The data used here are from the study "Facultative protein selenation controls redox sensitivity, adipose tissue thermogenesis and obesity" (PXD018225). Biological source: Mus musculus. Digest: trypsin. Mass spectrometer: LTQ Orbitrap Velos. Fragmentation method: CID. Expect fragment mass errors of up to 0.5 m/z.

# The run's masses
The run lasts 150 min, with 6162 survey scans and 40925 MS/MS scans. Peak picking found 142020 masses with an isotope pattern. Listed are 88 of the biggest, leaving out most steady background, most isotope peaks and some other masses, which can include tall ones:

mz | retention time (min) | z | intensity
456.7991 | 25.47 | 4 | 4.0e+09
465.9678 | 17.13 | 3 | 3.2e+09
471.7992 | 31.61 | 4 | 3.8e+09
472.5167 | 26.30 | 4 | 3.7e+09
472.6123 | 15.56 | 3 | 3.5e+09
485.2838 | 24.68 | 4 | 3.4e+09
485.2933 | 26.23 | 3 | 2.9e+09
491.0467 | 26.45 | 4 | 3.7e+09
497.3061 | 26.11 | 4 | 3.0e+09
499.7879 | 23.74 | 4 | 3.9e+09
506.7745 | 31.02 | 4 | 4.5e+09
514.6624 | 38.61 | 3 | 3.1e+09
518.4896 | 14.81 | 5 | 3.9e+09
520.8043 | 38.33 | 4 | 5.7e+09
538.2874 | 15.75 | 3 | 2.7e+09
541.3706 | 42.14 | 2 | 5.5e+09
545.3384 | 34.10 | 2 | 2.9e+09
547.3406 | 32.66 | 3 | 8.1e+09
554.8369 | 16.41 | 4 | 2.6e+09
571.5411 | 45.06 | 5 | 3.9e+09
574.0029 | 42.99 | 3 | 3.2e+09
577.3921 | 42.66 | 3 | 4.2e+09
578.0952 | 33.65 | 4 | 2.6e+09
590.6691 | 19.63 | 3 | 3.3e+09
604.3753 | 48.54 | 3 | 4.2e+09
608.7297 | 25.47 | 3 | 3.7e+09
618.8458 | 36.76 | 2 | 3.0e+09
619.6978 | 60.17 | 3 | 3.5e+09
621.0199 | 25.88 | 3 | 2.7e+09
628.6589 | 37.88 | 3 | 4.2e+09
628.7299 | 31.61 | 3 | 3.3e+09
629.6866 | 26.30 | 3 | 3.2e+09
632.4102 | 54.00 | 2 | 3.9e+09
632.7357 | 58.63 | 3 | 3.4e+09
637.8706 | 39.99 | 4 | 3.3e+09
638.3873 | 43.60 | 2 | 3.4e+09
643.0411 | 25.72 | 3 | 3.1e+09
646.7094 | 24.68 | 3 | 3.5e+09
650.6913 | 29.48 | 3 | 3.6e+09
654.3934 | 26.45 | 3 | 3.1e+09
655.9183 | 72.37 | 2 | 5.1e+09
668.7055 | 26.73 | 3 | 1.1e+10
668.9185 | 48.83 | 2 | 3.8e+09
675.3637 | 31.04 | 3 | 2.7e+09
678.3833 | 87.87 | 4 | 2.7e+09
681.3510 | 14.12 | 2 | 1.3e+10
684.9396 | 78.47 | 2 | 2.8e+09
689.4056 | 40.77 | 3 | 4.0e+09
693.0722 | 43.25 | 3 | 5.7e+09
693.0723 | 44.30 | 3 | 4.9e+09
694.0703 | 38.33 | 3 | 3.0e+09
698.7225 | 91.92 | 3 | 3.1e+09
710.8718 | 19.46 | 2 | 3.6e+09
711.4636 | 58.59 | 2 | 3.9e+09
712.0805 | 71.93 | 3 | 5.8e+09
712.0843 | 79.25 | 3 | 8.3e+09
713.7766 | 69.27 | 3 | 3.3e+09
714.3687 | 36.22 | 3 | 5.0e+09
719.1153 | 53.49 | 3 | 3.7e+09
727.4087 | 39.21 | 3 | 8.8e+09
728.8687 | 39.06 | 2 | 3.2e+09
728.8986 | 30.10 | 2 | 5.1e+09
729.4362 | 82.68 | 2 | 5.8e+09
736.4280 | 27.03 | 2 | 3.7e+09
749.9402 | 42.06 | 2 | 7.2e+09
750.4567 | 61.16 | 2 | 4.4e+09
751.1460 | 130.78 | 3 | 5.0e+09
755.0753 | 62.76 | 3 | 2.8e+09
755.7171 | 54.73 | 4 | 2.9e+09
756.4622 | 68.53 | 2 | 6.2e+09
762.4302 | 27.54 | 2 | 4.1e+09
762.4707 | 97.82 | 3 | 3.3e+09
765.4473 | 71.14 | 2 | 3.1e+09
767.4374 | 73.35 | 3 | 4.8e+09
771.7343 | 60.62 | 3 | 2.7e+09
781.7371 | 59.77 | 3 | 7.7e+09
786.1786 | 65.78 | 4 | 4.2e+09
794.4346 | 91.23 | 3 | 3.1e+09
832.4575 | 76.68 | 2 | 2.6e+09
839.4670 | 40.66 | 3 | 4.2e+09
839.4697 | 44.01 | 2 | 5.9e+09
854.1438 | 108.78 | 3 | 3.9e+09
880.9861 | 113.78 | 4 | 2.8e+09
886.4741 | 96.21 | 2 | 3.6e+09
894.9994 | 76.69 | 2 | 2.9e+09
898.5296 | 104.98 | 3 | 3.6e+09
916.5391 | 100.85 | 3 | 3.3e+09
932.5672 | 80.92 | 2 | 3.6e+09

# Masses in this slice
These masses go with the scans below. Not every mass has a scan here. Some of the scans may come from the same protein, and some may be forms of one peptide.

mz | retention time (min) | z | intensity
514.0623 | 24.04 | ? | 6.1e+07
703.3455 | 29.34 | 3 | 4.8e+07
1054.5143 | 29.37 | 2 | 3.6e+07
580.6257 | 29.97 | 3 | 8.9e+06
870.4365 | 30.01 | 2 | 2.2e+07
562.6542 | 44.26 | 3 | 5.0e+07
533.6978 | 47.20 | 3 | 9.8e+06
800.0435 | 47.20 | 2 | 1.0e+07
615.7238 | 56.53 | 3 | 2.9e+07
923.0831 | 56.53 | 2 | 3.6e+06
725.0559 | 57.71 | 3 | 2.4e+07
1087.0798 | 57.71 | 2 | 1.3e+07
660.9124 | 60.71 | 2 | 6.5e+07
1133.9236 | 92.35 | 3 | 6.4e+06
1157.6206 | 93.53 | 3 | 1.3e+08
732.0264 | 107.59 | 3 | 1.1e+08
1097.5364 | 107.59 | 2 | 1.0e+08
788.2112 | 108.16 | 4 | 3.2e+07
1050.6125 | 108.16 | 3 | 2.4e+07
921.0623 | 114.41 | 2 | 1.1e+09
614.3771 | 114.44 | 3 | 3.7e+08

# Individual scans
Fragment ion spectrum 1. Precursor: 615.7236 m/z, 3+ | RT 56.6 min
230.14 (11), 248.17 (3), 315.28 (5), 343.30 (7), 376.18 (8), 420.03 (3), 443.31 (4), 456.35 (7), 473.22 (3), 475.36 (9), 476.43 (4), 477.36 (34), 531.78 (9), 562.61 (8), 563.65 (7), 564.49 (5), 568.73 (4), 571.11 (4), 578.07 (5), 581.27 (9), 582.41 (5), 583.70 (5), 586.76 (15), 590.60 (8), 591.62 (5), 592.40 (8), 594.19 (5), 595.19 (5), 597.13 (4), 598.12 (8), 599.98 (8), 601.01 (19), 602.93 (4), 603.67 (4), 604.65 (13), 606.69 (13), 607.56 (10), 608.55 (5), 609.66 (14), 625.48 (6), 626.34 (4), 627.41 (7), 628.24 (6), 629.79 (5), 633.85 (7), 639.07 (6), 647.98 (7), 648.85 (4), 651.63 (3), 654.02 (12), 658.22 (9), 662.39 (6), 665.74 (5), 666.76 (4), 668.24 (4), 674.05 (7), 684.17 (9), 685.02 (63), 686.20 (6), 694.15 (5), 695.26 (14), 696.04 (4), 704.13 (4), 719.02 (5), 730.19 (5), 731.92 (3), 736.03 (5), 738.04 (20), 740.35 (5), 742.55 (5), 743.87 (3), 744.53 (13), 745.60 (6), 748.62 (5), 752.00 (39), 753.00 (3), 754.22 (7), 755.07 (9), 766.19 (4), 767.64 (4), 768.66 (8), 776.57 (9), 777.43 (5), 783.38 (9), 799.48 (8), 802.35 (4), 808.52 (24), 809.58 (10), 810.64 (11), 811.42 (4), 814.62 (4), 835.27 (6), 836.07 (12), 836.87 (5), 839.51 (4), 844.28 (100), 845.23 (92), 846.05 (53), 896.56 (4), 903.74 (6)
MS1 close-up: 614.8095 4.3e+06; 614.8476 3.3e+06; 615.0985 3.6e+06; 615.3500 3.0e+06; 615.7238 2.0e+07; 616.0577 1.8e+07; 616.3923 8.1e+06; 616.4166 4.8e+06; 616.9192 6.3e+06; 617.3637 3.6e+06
Candidate: (tmt)-LLC(nem)VIK(tmt)DTK(tmt) (firm, 99%)
From: Actin filament-associated protein 1 (Afap1, Q80YS6)
Assignments:
b1	343.30
y1	376.18
b2	456.35
y4^2	475.36
y2	477.36
y5^2	531.78
y6^2	581.27
y3	592.40
b7^2	685.02
y7^2	695.26
y8^2	752.00
b4	783.38
b5	896.56

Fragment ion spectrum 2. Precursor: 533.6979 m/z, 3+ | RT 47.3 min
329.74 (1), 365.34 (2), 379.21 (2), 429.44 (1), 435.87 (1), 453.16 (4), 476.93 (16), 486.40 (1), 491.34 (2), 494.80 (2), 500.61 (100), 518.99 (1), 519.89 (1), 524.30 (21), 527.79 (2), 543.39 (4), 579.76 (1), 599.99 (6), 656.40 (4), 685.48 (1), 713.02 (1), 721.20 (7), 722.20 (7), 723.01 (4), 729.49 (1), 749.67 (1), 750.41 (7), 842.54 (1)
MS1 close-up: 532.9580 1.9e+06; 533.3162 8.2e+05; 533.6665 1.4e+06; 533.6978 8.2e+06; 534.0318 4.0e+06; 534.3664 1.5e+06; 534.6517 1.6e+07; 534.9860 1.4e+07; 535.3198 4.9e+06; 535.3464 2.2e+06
Candidate: (tmt)-K(tmt)AVLTNILLR (firm, 99%)
From: Actin filament-associated protein 1 (Afap1, Q80YS6)
Assignments:
b3^2	379.21
b6^2	543.39
b7^2	599.99
b8^2	656.40

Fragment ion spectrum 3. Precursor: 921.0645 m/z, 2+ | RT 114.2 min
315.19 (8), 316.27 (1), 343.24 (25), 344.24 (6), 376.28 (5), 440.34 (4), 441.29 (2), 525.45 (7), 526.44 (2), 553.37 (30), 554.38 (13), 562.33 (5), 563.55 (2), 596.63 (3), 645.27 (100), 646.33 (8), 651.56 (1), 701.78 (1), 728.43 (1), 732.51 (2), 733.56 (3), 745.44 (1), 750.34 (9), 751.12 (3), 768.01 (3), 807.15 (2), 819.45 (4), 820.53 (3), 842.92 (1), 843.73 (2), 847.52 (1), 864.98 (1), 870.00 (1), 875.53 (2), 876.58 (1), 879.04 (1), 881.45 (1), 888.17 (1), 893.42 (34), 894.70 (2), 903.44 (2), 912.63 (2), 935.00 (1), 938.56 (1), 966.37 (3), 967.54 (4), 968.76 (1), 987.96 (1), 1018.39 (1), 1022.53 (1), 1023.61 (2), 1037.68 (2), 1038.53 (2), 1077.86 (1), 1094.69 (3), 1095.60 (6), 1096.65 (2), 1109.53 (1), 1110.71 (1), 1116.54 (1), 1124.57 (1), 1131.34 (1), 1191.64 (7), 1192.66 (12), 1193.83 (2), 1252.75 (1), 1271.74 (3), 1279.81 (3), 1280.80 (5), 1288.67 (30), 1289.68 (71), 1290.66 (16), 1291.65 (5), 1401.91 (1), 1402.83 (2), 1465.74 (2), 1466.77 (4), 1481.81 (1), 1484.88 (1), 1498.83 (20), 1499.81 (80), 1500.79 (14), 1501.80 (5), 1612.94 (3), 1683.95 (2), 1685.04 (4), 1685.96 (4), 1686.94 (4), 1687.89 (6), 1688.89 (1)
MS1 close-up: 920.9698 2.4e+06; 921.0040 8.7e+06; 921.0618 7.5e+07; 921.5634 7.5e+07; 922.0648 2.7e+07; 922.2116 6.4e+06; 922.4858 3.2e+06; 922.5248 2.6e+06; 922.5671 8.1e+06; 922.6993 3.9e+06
Candidate: (tmt)-LPLPPGAFSGLWK(tmt) (firm, 99%)
From: Acyl-CoA synthetase short-chain family member 3, mitochondrial (Acss3, Q14DH7)
Assignments:
a1	315.19
b1	343.24
y1	376.28
b2	440.34
b2 isotope	441.29
a3	525.45
b3	553.37
b3 isotope	554.38
y2	562.33
y10^2	645.27
y12^2	750.34
y5	819.45
b7	875.53
b7 isotope	876.58
y8	1094.69
y9	1191.64
y10-17	1271.74
b11	1279.81
y10	1288.67
y12	1498.83

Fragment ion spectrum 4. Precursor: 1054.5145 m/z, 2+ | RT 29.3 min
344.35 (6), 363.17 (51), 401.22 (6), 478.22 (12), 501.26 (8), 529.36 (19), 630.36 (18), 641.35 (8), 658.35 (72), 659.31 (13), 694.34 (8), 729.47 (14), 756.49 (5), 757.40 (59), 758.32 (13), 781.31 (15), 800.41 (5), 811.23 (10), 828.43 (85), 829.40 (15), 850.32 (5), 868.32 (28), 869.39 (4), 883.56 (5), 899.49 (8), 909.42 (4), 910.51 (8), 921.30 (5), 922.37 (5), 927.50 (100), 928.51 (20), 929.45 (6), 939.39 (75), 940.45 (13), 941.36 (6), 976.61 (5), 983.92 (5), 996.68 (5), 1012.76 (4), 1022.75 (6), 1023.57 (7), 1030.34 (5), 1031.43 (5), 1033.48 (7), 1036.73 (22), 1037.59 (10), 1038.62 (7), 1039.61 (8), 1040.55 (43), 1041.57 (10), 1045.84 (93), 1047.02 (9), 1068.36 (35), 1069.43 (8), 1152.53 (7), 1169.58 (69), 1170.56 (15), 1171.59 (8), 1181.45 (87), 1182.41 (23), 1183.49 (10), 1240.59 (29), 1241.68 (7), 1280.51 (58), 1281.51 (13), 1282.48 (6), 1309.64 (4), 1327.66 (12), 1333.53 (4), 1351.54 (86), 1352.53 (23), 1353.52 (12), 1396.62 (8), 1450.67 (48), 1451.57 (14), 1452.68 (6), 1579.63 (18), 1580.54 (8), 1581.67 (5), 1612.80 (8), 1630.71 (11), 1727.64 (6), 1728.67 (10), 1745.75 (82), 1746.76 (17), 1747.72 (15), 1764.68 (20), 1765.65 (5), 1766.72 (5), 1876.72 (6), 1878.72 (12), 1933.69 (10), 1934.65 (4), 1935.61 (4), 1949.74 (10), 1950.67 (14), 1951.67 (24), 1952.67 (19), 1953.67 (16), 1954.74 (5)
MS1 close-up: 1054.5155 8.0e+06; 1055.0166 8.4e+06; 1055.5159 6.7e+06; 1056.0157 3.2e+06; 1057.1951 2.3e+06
Candidate: (tmt)-NGQEVAVLEASSSEDMGR (firm, 99%)
From: Actin filament-associated protein 1 (Afap1, Q80YS6)
Assignments:
b1	344.35
y3	363.17
b2	401.22
y4	478.22
a3	501.26
b3	529.36
a4	630.36
b4-17	641.35
b4	658.35
b4 isotope	659.31
y6	694.34
a5	729.47
b5	757.40
b5 isotope	758.32
y7	781.31
a6	800.41
b6-17	811.23
b6	828.43
b6 isotope	829.40
y8-18	850.32
y8	868.32
y8 isotope	869.39
a7	899.49
b7-18	909.42
b7-17	910.51
y9-18	921.30
y9-17	922.37
b7	927.50
b7 isotope	928.51
y9	939.39
y9 isotope	940.45
b8-17	1023.57
b8	1040.55
b8 isotope	1041.57
precursor-18^2	1045.84
y10	1068.36
y10 isotope	1069.43
b9-17	1152.53
b9	1169.58
b9 isotope	1170.56
y11	1181.45
y11 isotope	1182.41
b10	1240.59
b10 isotope	1241.68
y12	1280.51
y12 isotope	1281.51
b11-18	1309.64
b11	1327.66
y13-18	1333.53
y13	1351.54
y13 isotope	1352.53
b12-18	1396.62
y14	1450.67
y14 isotope	1451.57
y15	1579.63
y15 isotope	1580.54
b14-18	1612.80
b14	1630.71
b15	1745.75
y17	1764.68
y17 isotope	1765.65
b16	1876.72

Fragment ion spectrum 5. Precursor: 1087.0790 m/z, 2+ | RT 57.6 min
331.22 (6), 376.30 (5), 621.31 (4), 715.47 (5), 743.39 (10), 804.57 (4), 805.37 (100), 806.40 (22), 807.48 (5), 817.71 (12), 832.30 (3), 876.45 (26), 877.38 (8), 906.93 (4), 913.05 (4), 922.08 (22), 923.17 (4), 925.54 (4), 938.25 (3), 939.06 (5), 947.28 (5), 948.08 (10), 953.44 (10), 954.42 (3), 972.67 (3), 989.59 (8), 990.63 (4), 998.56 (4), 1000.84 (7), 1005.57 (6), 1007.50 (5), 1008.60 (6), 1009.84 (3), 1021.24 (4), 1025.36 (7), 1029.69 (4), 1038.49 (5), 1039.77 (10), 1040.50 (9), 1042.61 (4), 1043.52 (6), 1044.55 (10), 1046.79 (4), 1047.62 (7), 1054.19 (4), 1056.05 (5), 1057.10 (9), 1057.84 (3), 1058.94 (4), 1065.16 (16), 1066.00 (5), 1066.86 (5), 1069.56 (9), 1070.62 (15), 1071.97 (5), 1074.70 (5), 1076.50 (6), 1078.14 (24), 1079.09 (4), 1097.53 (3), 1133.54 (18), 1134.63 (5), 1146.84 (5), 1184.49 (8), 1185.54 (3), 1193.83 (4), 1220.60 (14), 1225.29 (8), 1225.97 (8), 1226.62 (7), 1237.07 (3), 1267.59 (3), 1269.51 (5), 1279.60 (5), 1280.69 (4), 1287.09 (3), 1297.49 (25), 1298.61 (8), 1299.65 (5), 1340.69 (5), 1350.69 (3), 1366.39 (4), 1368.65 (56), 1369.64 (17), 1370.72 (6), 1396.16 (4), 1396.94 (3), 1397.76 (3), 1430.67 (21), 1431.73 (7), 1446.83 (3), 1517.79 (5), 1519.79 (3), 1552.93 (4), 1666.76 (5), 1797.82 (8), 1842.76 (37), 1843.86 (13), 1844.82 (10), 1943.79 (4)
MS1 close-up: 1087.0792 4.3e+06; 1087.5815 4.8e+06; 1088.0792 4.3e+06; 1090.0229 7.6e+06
Candidate: (tmt)-TPC(nem)SPLSGSLAPSNMK(tmt) (firm, 99%)
From: Antigen peptide transporter 1 (Tap1, P21958)
Assignments:
b1	331.22
y1	376.30
y3	621.31
b4	743.39
y5	805.37
y5 isotope	806.40
y6	876.45
y6 isotope	877.38
y15^2	922.08
a6	925.54
b6	953.44
b6 isotope	954.42
y7	989.59
y7 isotope	990.63
b7	1040.50
a8	1069.56
y8	1076.50
precursor-18^2	1078.14
b8	1097.53
y9	1133.54
y9 isotope	1134.63
b9	1184.49
b9 isotope	1185.54
y10	1220.60
b10-18	1279.60
b10-18 isotope	1280.69
b10	1297.49
b10 isotope	1298.61
a11	1340.69
b11-18	1350.69
b11	1368.65
b11 isotope	1369.64
y12	1430.67
y12 isotope	1431.73
y13	1517.79
b14	1666.76
b15	1797.82
y15	1842.76
y15 isotope	1843.86

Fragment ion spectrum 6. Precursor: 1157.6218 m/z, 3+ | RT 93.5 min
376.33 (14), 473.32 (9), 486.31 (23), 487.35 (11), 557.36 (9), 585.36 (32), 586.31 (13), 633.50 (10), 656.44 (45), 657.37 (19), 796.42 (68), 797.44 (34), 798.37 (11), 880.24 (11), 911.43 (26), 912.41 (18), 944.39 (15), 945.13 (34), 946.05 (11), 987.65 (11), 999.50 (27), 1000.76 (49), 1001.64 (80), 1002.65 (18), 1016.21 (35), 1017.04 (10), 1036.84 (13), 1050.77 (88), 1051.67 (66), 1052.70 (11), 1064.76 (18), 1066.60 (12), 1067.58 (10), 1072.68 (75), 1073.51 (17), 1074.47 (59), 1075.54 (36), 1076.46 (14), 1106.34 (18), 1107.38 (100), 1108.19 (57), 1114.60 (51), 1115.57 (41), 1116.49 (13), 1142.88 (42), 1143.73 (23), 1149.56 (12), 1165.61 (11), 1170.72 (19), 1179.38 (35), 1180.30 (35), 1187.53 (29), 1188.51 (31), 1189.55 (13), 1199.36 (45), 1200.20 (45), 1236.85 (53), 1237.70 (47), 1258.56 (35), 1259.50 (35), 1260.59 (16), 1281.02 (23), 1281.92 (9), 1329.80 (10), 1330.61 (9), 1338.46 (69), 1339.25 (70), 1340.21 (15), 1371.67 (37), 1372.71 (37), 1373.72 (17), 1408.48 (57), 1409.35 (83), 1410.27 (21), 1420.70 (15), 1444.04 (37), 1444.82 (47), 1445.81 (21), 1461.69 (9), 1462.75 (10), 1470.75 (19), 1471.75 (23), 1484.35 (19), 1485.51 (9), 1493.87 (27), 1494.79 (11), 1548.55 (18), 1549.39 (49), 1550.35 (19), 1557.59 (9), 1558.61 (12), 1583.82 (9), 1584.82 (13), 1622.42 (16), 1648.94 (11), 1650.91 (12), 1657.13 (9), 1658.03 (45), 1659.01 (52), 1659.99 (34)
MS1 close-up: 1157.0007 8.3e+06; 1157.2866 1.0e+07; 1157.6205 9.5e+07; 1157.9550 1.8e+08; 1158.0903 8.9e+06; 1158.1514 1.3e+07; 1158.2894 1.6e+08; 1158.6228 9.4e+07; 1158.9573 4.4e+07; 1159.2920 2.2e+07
Candidate: (tmt)-QQVAPMDDETGK(tmt)ELVLALYDYQEK(tmt) (firm, 99%)
From: Spectrin alpha chain, non-erythrocytic 1 (Sptan1, P16546)
Assignments:
y1	376.33
b2	486.31
a3	557.36
b3	585.36
b3 isotope	586.31
y3	633.50
b4	656.44
b4 isotope	657.37
y4	796.42
y4 isotope	797.44
b12^2	880.24
y5	911.43
y5 isotope	912.41
b13^2	944.39
b7	999.50
b15^2	1050.77
y6	1074.47
y6 isotope	1075.54
b16^2	1107.38
b8 or y15^2	1114.60
b17^2	1142.88
y16^2	1179.38
y7	1187.53
b18^2	1199.36
y17^2	1236.85
y8	1258.56
y8 isotope	1259.50
b19^2	1281.02
b20^2	1338.46
y9	1371.67
y9 isotope	1372.71
y20^2	1408.48
y21^2	1444.04
y10	1470.75
b23^2 or y23-18^2	1548.55
y23^2	1557.59
y11	1583.82

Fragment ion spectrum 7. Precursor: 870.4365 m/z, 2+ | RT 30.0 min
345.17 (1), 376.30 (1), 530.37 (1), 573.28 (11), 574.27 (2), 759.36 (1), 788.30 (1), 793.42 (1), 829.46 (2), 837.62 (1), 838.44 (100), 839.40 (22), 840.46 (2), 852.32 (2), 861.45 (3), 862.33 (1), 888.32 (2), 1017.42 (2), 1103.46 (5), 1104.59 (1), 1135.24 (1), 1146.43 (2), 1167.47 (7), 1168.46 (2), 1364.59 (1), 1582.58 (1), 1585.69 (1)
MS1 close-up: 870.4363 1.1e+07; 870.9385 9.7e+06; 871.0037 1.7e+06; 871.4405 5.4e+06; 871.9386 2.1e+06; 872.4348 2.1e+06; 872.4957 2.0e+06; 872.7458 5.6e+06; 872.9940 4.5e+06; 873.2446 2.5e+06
Candidate: (tmt)-DLDWEEEM(ox)AK(tmt) (good, 90%)
From: Acyl-CoA synthetase short-chain family member 3, mitochondrial (Acss3, Q14DH7)
Assignments:
b1	345.17
y1	376.30
b3	573.28
b3 isotope	574.27
b4	759.36
precursor-18^2	861.45
b5	888.32
b6	1017.42
b7	1146.43
y7	1167.47
y7 isotope	1168.46
b9	1364.59

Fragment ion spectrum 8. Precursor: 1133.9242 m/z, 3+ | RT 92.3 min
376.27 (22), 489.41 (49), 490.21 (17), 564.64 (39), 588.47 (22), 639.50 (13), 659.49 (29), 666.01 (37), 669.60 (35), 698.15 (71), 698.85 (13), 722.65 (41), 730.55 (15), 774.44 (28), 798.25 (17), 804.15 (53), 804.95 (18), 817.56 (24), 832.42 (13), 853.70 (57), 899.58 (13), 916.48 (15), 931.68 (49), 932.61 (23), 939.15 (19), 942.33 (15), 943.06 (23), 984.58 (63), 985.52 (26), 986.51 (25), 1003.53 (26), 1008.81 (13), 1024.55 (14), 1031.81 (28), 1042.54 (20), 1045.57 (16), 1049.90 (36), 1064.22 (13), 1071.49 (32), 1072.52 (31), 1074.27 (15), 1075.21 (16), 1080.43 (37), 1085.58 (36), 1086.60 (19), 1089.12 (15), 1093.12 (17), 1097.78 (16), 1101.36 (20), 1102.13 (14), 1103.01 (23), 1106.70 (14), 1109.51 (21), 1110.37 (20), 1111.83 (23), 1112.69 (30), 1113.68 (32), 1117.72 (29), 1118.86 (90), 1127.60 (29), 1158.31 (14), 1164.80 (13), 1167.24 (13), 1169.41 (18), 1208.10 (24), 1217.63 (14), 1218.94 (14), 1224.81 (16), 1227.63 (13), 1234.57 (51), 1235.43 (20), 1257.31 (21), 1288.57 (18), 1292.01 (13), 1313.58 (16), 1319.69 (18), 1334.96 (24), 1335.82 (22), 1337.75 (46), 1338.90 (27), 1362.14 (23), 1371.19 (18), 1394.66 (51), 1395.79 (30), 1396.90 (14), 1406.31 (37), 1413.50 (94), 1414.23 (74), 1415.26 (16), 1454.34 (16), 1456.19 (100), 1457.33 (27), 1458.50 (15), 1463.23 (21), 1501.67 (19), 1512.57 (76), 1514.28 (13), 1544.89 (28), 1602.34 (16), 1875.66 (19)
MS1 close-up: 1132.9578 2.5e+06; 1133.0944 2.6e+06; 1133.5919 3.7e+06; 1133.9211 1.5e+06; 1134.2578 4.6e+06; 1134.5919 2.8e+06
Candidate: (tmt)-TLENSPISSC(nem)DTSDAEGPLPVNSAAVLK(tmt) via the M+1 peak (good, 90%)
From: Actin filament-associated protein 1 (Afap1, Q80YS6)
Assignments:
y1	376.27
y2	489.41
y9^2	564.64
y3	588.47
y4	659.49
y11^2	669.60
y12^2	698.15
y5	730.55
b5	774.44
y14^2	798.25
y6	817.56
y7	931.68
y7 isotope	932.61
b7	984.58
b7 isotope	985.52
b17^2	1031.81
b8	1071.49
b18^2	1080.43
y20^2	1164.80
y21^2	1208.10
b21^2	1234.57
y23^2	1313.58
b23^2	1334.96
y11	1337.75
y11 isotope	1338.90
y12	1394.66
y12 isotope	1395.79
b25^2	1406.31
y25^2	1413.50
b26^2	1456.19
b11	1501.67
b27^2	1512.57
b15	1875.66

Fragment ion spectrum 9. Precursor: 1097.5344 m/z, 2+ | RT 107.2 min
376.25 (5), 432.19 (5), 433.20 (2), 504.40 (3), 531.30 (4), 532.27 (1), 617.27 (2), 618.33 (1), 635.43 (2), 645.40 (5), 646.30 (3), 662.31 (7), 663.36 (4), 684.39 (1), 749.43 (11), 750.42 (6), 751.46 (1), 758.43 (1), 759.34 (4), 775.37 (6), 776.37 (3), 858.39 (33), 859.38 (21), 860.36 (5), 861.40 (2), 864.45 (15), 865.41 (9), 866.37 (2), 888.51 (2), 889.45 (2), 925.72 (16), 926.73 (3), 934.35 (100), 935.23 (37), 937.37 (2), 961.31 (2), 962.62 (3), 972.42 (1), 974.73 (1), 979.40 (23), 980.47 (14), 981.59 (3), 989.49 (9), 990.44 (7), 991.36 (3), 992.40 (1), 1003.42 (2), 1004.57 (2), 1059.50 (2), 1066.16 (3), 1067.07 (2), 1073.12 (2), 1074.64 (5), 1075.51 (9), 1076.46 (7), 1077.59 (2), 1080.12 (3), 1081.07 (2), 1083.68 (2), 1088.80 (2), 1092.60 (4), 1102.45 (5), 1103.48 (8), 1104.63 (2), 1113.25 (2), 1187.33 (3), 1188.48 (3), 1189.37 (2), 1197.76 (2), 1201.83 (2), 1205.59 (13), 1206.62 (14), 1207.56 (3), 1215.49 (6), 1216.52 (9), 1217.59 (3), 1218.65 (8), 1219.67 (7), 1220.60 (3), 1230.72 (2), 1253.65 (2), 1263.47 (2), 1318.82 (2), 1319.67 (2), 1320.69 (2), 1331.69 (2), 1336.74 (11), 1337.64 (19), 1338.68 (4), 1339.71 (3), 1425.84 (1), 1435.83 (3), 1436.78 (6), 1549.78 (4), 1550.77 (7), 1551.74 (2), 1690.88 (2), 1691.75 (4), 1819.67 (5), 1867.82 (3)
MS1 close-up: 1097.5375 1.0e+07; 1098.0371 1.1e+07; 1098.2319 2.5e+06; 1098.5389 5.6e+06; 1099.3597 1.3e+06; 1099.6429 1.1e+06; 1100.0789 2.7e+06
Candidate: C(nem)VPGYNVMILDDNMQK(tmt) (firm, 99%)
From: Acyl-CoA synthetase short-chain family member 3, mitochondrial (Acss3, Q14DH7)
Assignments:
y1	376.25
y2	504.40
y3	635.43
b5	645.40
b5 isotope	646.30
y4	749.43
y4 isotope	750.42
b6	759.34
y11^2	775.37
b7	858.39
b7 isotope	859.38
y5	864.45
y5 isotope	865.41
y14^2	934.35
y6	979.40
y6 isotope	980.47
b8	989.49
y7-17	1075.51
y7-17 isotope	1076.46
y7	1092.60
b9	1102.45
y8	1205.59
b10	1215.49
y9	1336.74
y10	1435.83
y11	1549.78

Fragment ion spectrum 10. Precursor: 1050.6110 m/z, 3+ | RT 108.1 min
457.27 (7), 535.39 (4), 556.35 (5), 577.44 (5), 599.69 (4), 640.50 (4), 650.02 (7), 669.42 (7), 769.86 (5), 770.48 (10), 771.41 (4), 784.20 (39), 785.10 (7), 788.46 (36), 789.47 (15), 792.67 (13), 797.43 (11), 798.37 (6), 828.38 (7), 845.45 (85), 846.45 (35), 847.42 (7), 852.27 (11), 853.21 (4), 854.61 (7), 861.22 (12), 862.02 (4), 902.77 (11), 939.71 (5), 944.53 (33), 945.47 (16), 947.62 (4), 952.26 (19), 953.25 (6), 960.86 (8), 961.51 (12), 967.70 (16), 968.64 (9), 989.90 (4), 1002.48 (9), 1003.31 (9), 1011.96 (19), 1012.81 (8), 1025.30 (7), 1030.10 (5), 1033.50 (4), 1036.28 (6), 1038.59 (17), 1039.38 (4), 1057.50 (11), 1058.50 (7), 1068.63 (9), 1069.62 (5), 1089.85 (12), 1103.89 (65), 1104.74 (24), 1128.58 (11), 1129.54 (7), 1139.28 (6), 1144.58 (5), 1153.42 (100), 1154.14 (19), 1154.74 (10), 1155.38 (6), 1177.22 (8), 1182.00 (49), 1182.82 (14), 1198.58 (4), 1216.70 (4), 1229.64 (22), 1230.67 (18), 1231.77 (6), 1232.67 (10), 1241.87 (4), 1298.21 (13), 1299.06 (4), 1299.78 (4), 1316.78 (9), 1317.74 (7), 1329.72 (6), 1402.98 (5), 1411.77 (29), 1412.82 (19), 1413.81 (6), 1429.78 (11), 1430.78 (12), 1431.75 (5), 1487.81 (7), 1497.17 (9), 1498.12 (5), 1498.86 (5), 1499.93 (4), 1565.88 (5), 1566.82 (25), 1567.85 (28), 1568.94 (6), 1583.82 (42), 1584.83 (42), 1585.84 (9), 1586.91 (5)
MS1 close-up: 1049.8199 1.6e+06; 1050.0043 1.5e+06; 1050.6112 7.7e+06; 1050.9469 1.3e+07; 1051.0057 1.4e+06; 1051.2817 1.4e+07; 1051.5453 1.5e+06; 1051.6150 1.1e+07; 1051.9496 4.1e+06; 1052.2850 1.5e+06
Candidate: (tmt)-VQVLQGLTFTLHPGTVTALVGPNGSGK(tmt) (firm, 99%)
From: Antigen peptide transporter 1 (Tap1, P21958)
Assignments:
b2	457.27
b3	556.35
y4	577.44
b4	669.42
y6-18	770.48
b12^2	784.20
y6	788.46
y6 isotope	789.47
y15^2	792.67
b5	797.43
b5 isotope	798.37
y7-17	828.38
y7	845.45
y7 isotope	846.45
b6	854.61
b14^2 or y16^2	861.22
y8	944.53
y8 isotope	945.47
b16-18^2	952.26
b16^2	961.51
b17^2	1011.96
b18-17^2 or b18-18^2	1038.59
y9	1057.50
y9 isotope	1058.50
b8	1068.63
b8 isotope	1069.62
b19^2	1103.89
y10	1128.58
y10 isotope	1129.54
b20^2	1153.42
y22^2	1177.22
b21^2	1182.00
y11	1229.64
y11 isotope	1230.67
y23-17^2 or y23-18^2	1232.67
y24^2	1298.21
b10-17	1299.78
b10	1316.78
b10 isotope	1317.74
y13 or b11	1429.78
y15-18	1565.88
b12 or y15-17	1566.82
y15	1583.82
y15 isotope	1584.83

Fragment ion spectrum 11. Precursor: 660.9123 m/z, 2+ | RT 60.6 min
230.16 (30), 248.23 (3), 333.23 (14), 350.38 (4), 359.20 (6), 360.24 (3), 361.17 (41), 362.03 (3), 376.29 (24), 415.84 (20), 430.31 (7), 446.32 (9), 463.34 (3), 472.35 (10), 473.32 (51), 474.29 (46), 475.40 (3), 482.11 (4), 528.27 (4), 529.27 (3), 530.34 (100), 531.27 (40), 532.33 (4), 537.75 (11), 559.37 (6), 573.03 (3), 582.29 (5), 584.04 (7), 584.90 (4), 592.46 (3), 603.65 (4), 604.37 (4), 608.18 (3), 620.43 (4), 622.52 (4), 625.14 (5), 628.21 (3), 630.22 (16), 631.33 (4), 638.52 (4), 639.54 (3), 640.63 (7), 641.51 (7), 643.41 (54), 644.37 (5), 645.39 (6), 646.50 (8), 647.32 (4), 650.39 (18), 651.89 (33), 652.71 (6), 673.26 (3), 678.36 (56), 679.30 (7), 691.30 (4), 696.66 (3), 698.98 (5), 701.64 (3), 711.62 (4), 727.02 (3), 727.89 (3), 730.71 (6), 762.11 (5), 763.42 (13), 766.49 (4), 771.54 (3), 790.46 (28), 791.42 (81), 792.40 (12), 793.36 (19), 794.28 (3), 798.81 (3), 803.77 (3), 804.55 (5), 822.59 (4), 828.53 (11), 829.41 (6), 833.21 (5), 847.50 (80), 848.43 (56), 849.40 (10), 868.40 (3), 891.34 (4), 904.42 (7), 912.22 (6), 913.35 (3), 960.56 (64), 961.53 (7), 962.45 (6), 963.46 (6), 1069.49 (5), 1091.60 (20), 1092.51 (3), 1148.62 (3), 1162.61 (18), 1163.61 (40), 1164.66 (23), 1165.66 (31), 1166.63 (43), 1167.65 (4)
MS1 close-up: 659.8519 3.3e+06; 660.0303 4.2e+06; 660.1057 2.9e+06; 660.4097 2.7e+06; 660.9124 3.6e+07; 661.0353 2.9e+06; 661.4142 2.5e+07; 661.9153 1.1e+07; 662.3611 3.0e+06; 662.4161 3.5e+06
Candidate: (tmt)-MLGFLGPK(tmt) (firm, 99%)
From: Antigen peptide transporter 1 (Tap1, P21958)
Assignments:
a1	333.23
y1-17	359.20
b1	361.17
b1 isotope	362.03
y1	376.29
a2	446.32
y2	473.32
y3	530.34
y4	643.41
y4 isotope	644.37
a4	650.39
precursor-18^2	651.89
b4	678.36
b4 isotope	679.30
a5	763.42
y5	790.46
b5	791.42
b5 isotope	792.40
y6	847.50
y7	960.56
y7 isotope	961.53

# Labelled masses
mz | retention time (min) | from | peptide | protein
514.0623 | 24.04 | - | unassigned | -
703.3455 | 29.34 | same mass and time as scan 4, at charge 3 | (tmt)-NGQEVAVLEASSSEDMGR | Afap1
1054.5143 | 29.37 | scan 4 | (tmt)-NGQEVAVLEASSSEDMGR | Afap1
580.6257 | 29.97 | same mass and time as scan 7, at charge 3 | (tmt)-DLDWEEEM(ox)AK(tmt) | Acss3
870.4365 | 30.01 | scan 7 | (tmt)-DLDWEEEM(ox)AK(tmt) | Acss3
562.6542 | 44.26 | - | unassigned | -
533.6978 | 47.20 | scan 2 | (tmt)-K(tmt)AVLTNILLR | Afap1
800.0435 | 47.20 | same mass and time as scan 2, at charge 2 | (tmt)-K(tmt)AVLTNILLR | Afap1
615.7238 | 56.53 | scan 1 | (tmt)-LLC(nem)VIK(tmt)DTK(tmt) | Afap1
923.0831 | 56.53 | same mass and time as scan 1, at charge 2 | (tmt)-LLC(nem)VIK(tmt)DTK(tmt) | Afap1
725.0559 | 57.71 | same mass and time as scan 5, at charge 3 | (tmt)-TPC(nem)SPLSGSLAPSNMK(tmt) | Tap1
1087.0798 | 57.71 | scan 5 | (tmt)-TPC(nem)SPLSGSLAPSNMK(tmt) | Tap1
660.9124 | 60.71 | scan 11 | (tmt)-MLGFLGPK(tmt) | Tap1
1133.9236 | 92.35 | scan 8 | (tmt)-TLENSPISSC(nem)DTSDAEGPLPVNSAAVLK(tmt) via the M+1 peak | Afap1
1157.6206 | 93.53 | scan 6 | (tmt)-QQVAPMDDETGK(tmt)ELVLALYDYQEK(tmt) | Sptan1
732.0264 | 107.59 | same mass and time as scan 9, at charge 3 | C(nem)VPGYNVMILDDNMQK(tmt) | Acss3
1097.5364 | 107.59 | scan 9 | C(nem)VPGYNVMILDDNMQK(tmt) | Acss3
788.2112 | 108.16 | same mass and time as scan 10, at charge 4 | (tmt)-VQVLQGLTFTLHPGTVTALVGPNGSGK(tmt) | Tap1
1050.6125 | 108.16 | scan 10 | (tmt)-VQVLQGLTFTLHPGTVTALVGPNGSGK(tmt) | Tap1
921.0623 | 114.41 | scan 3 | (tmt)-LPLPPGAFSGLWK(tmt) | Acss3
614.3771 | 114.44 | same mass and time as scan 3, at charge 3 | (tmt)-LPLPPGAFSGLWK(tmt) | Acss3

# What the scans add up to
- Scans 1, 2, 4 and 8: 4 peptides of Actin filament-associated protein 1 (Afap1, Q80YS6). These scans cover residues 28-37, 171-179, 415-432 and 676-703 of its 731 residues.
- Scans 3, 7 and 9: 3 peptides of Acyl-CoA synthetase short-chain family member 3, mitochondrial (Acss3, Q14DH7). These scans cover residues 265-274, 473-488 and 501-513 of its 682 residues.
- Scans 5, 10 and 11: 3 peptides of Antigen peptide transporter 1 (Tap1, P21958). These scans cover residues 152-159, 461-476 and 494-520 of its 724 residues.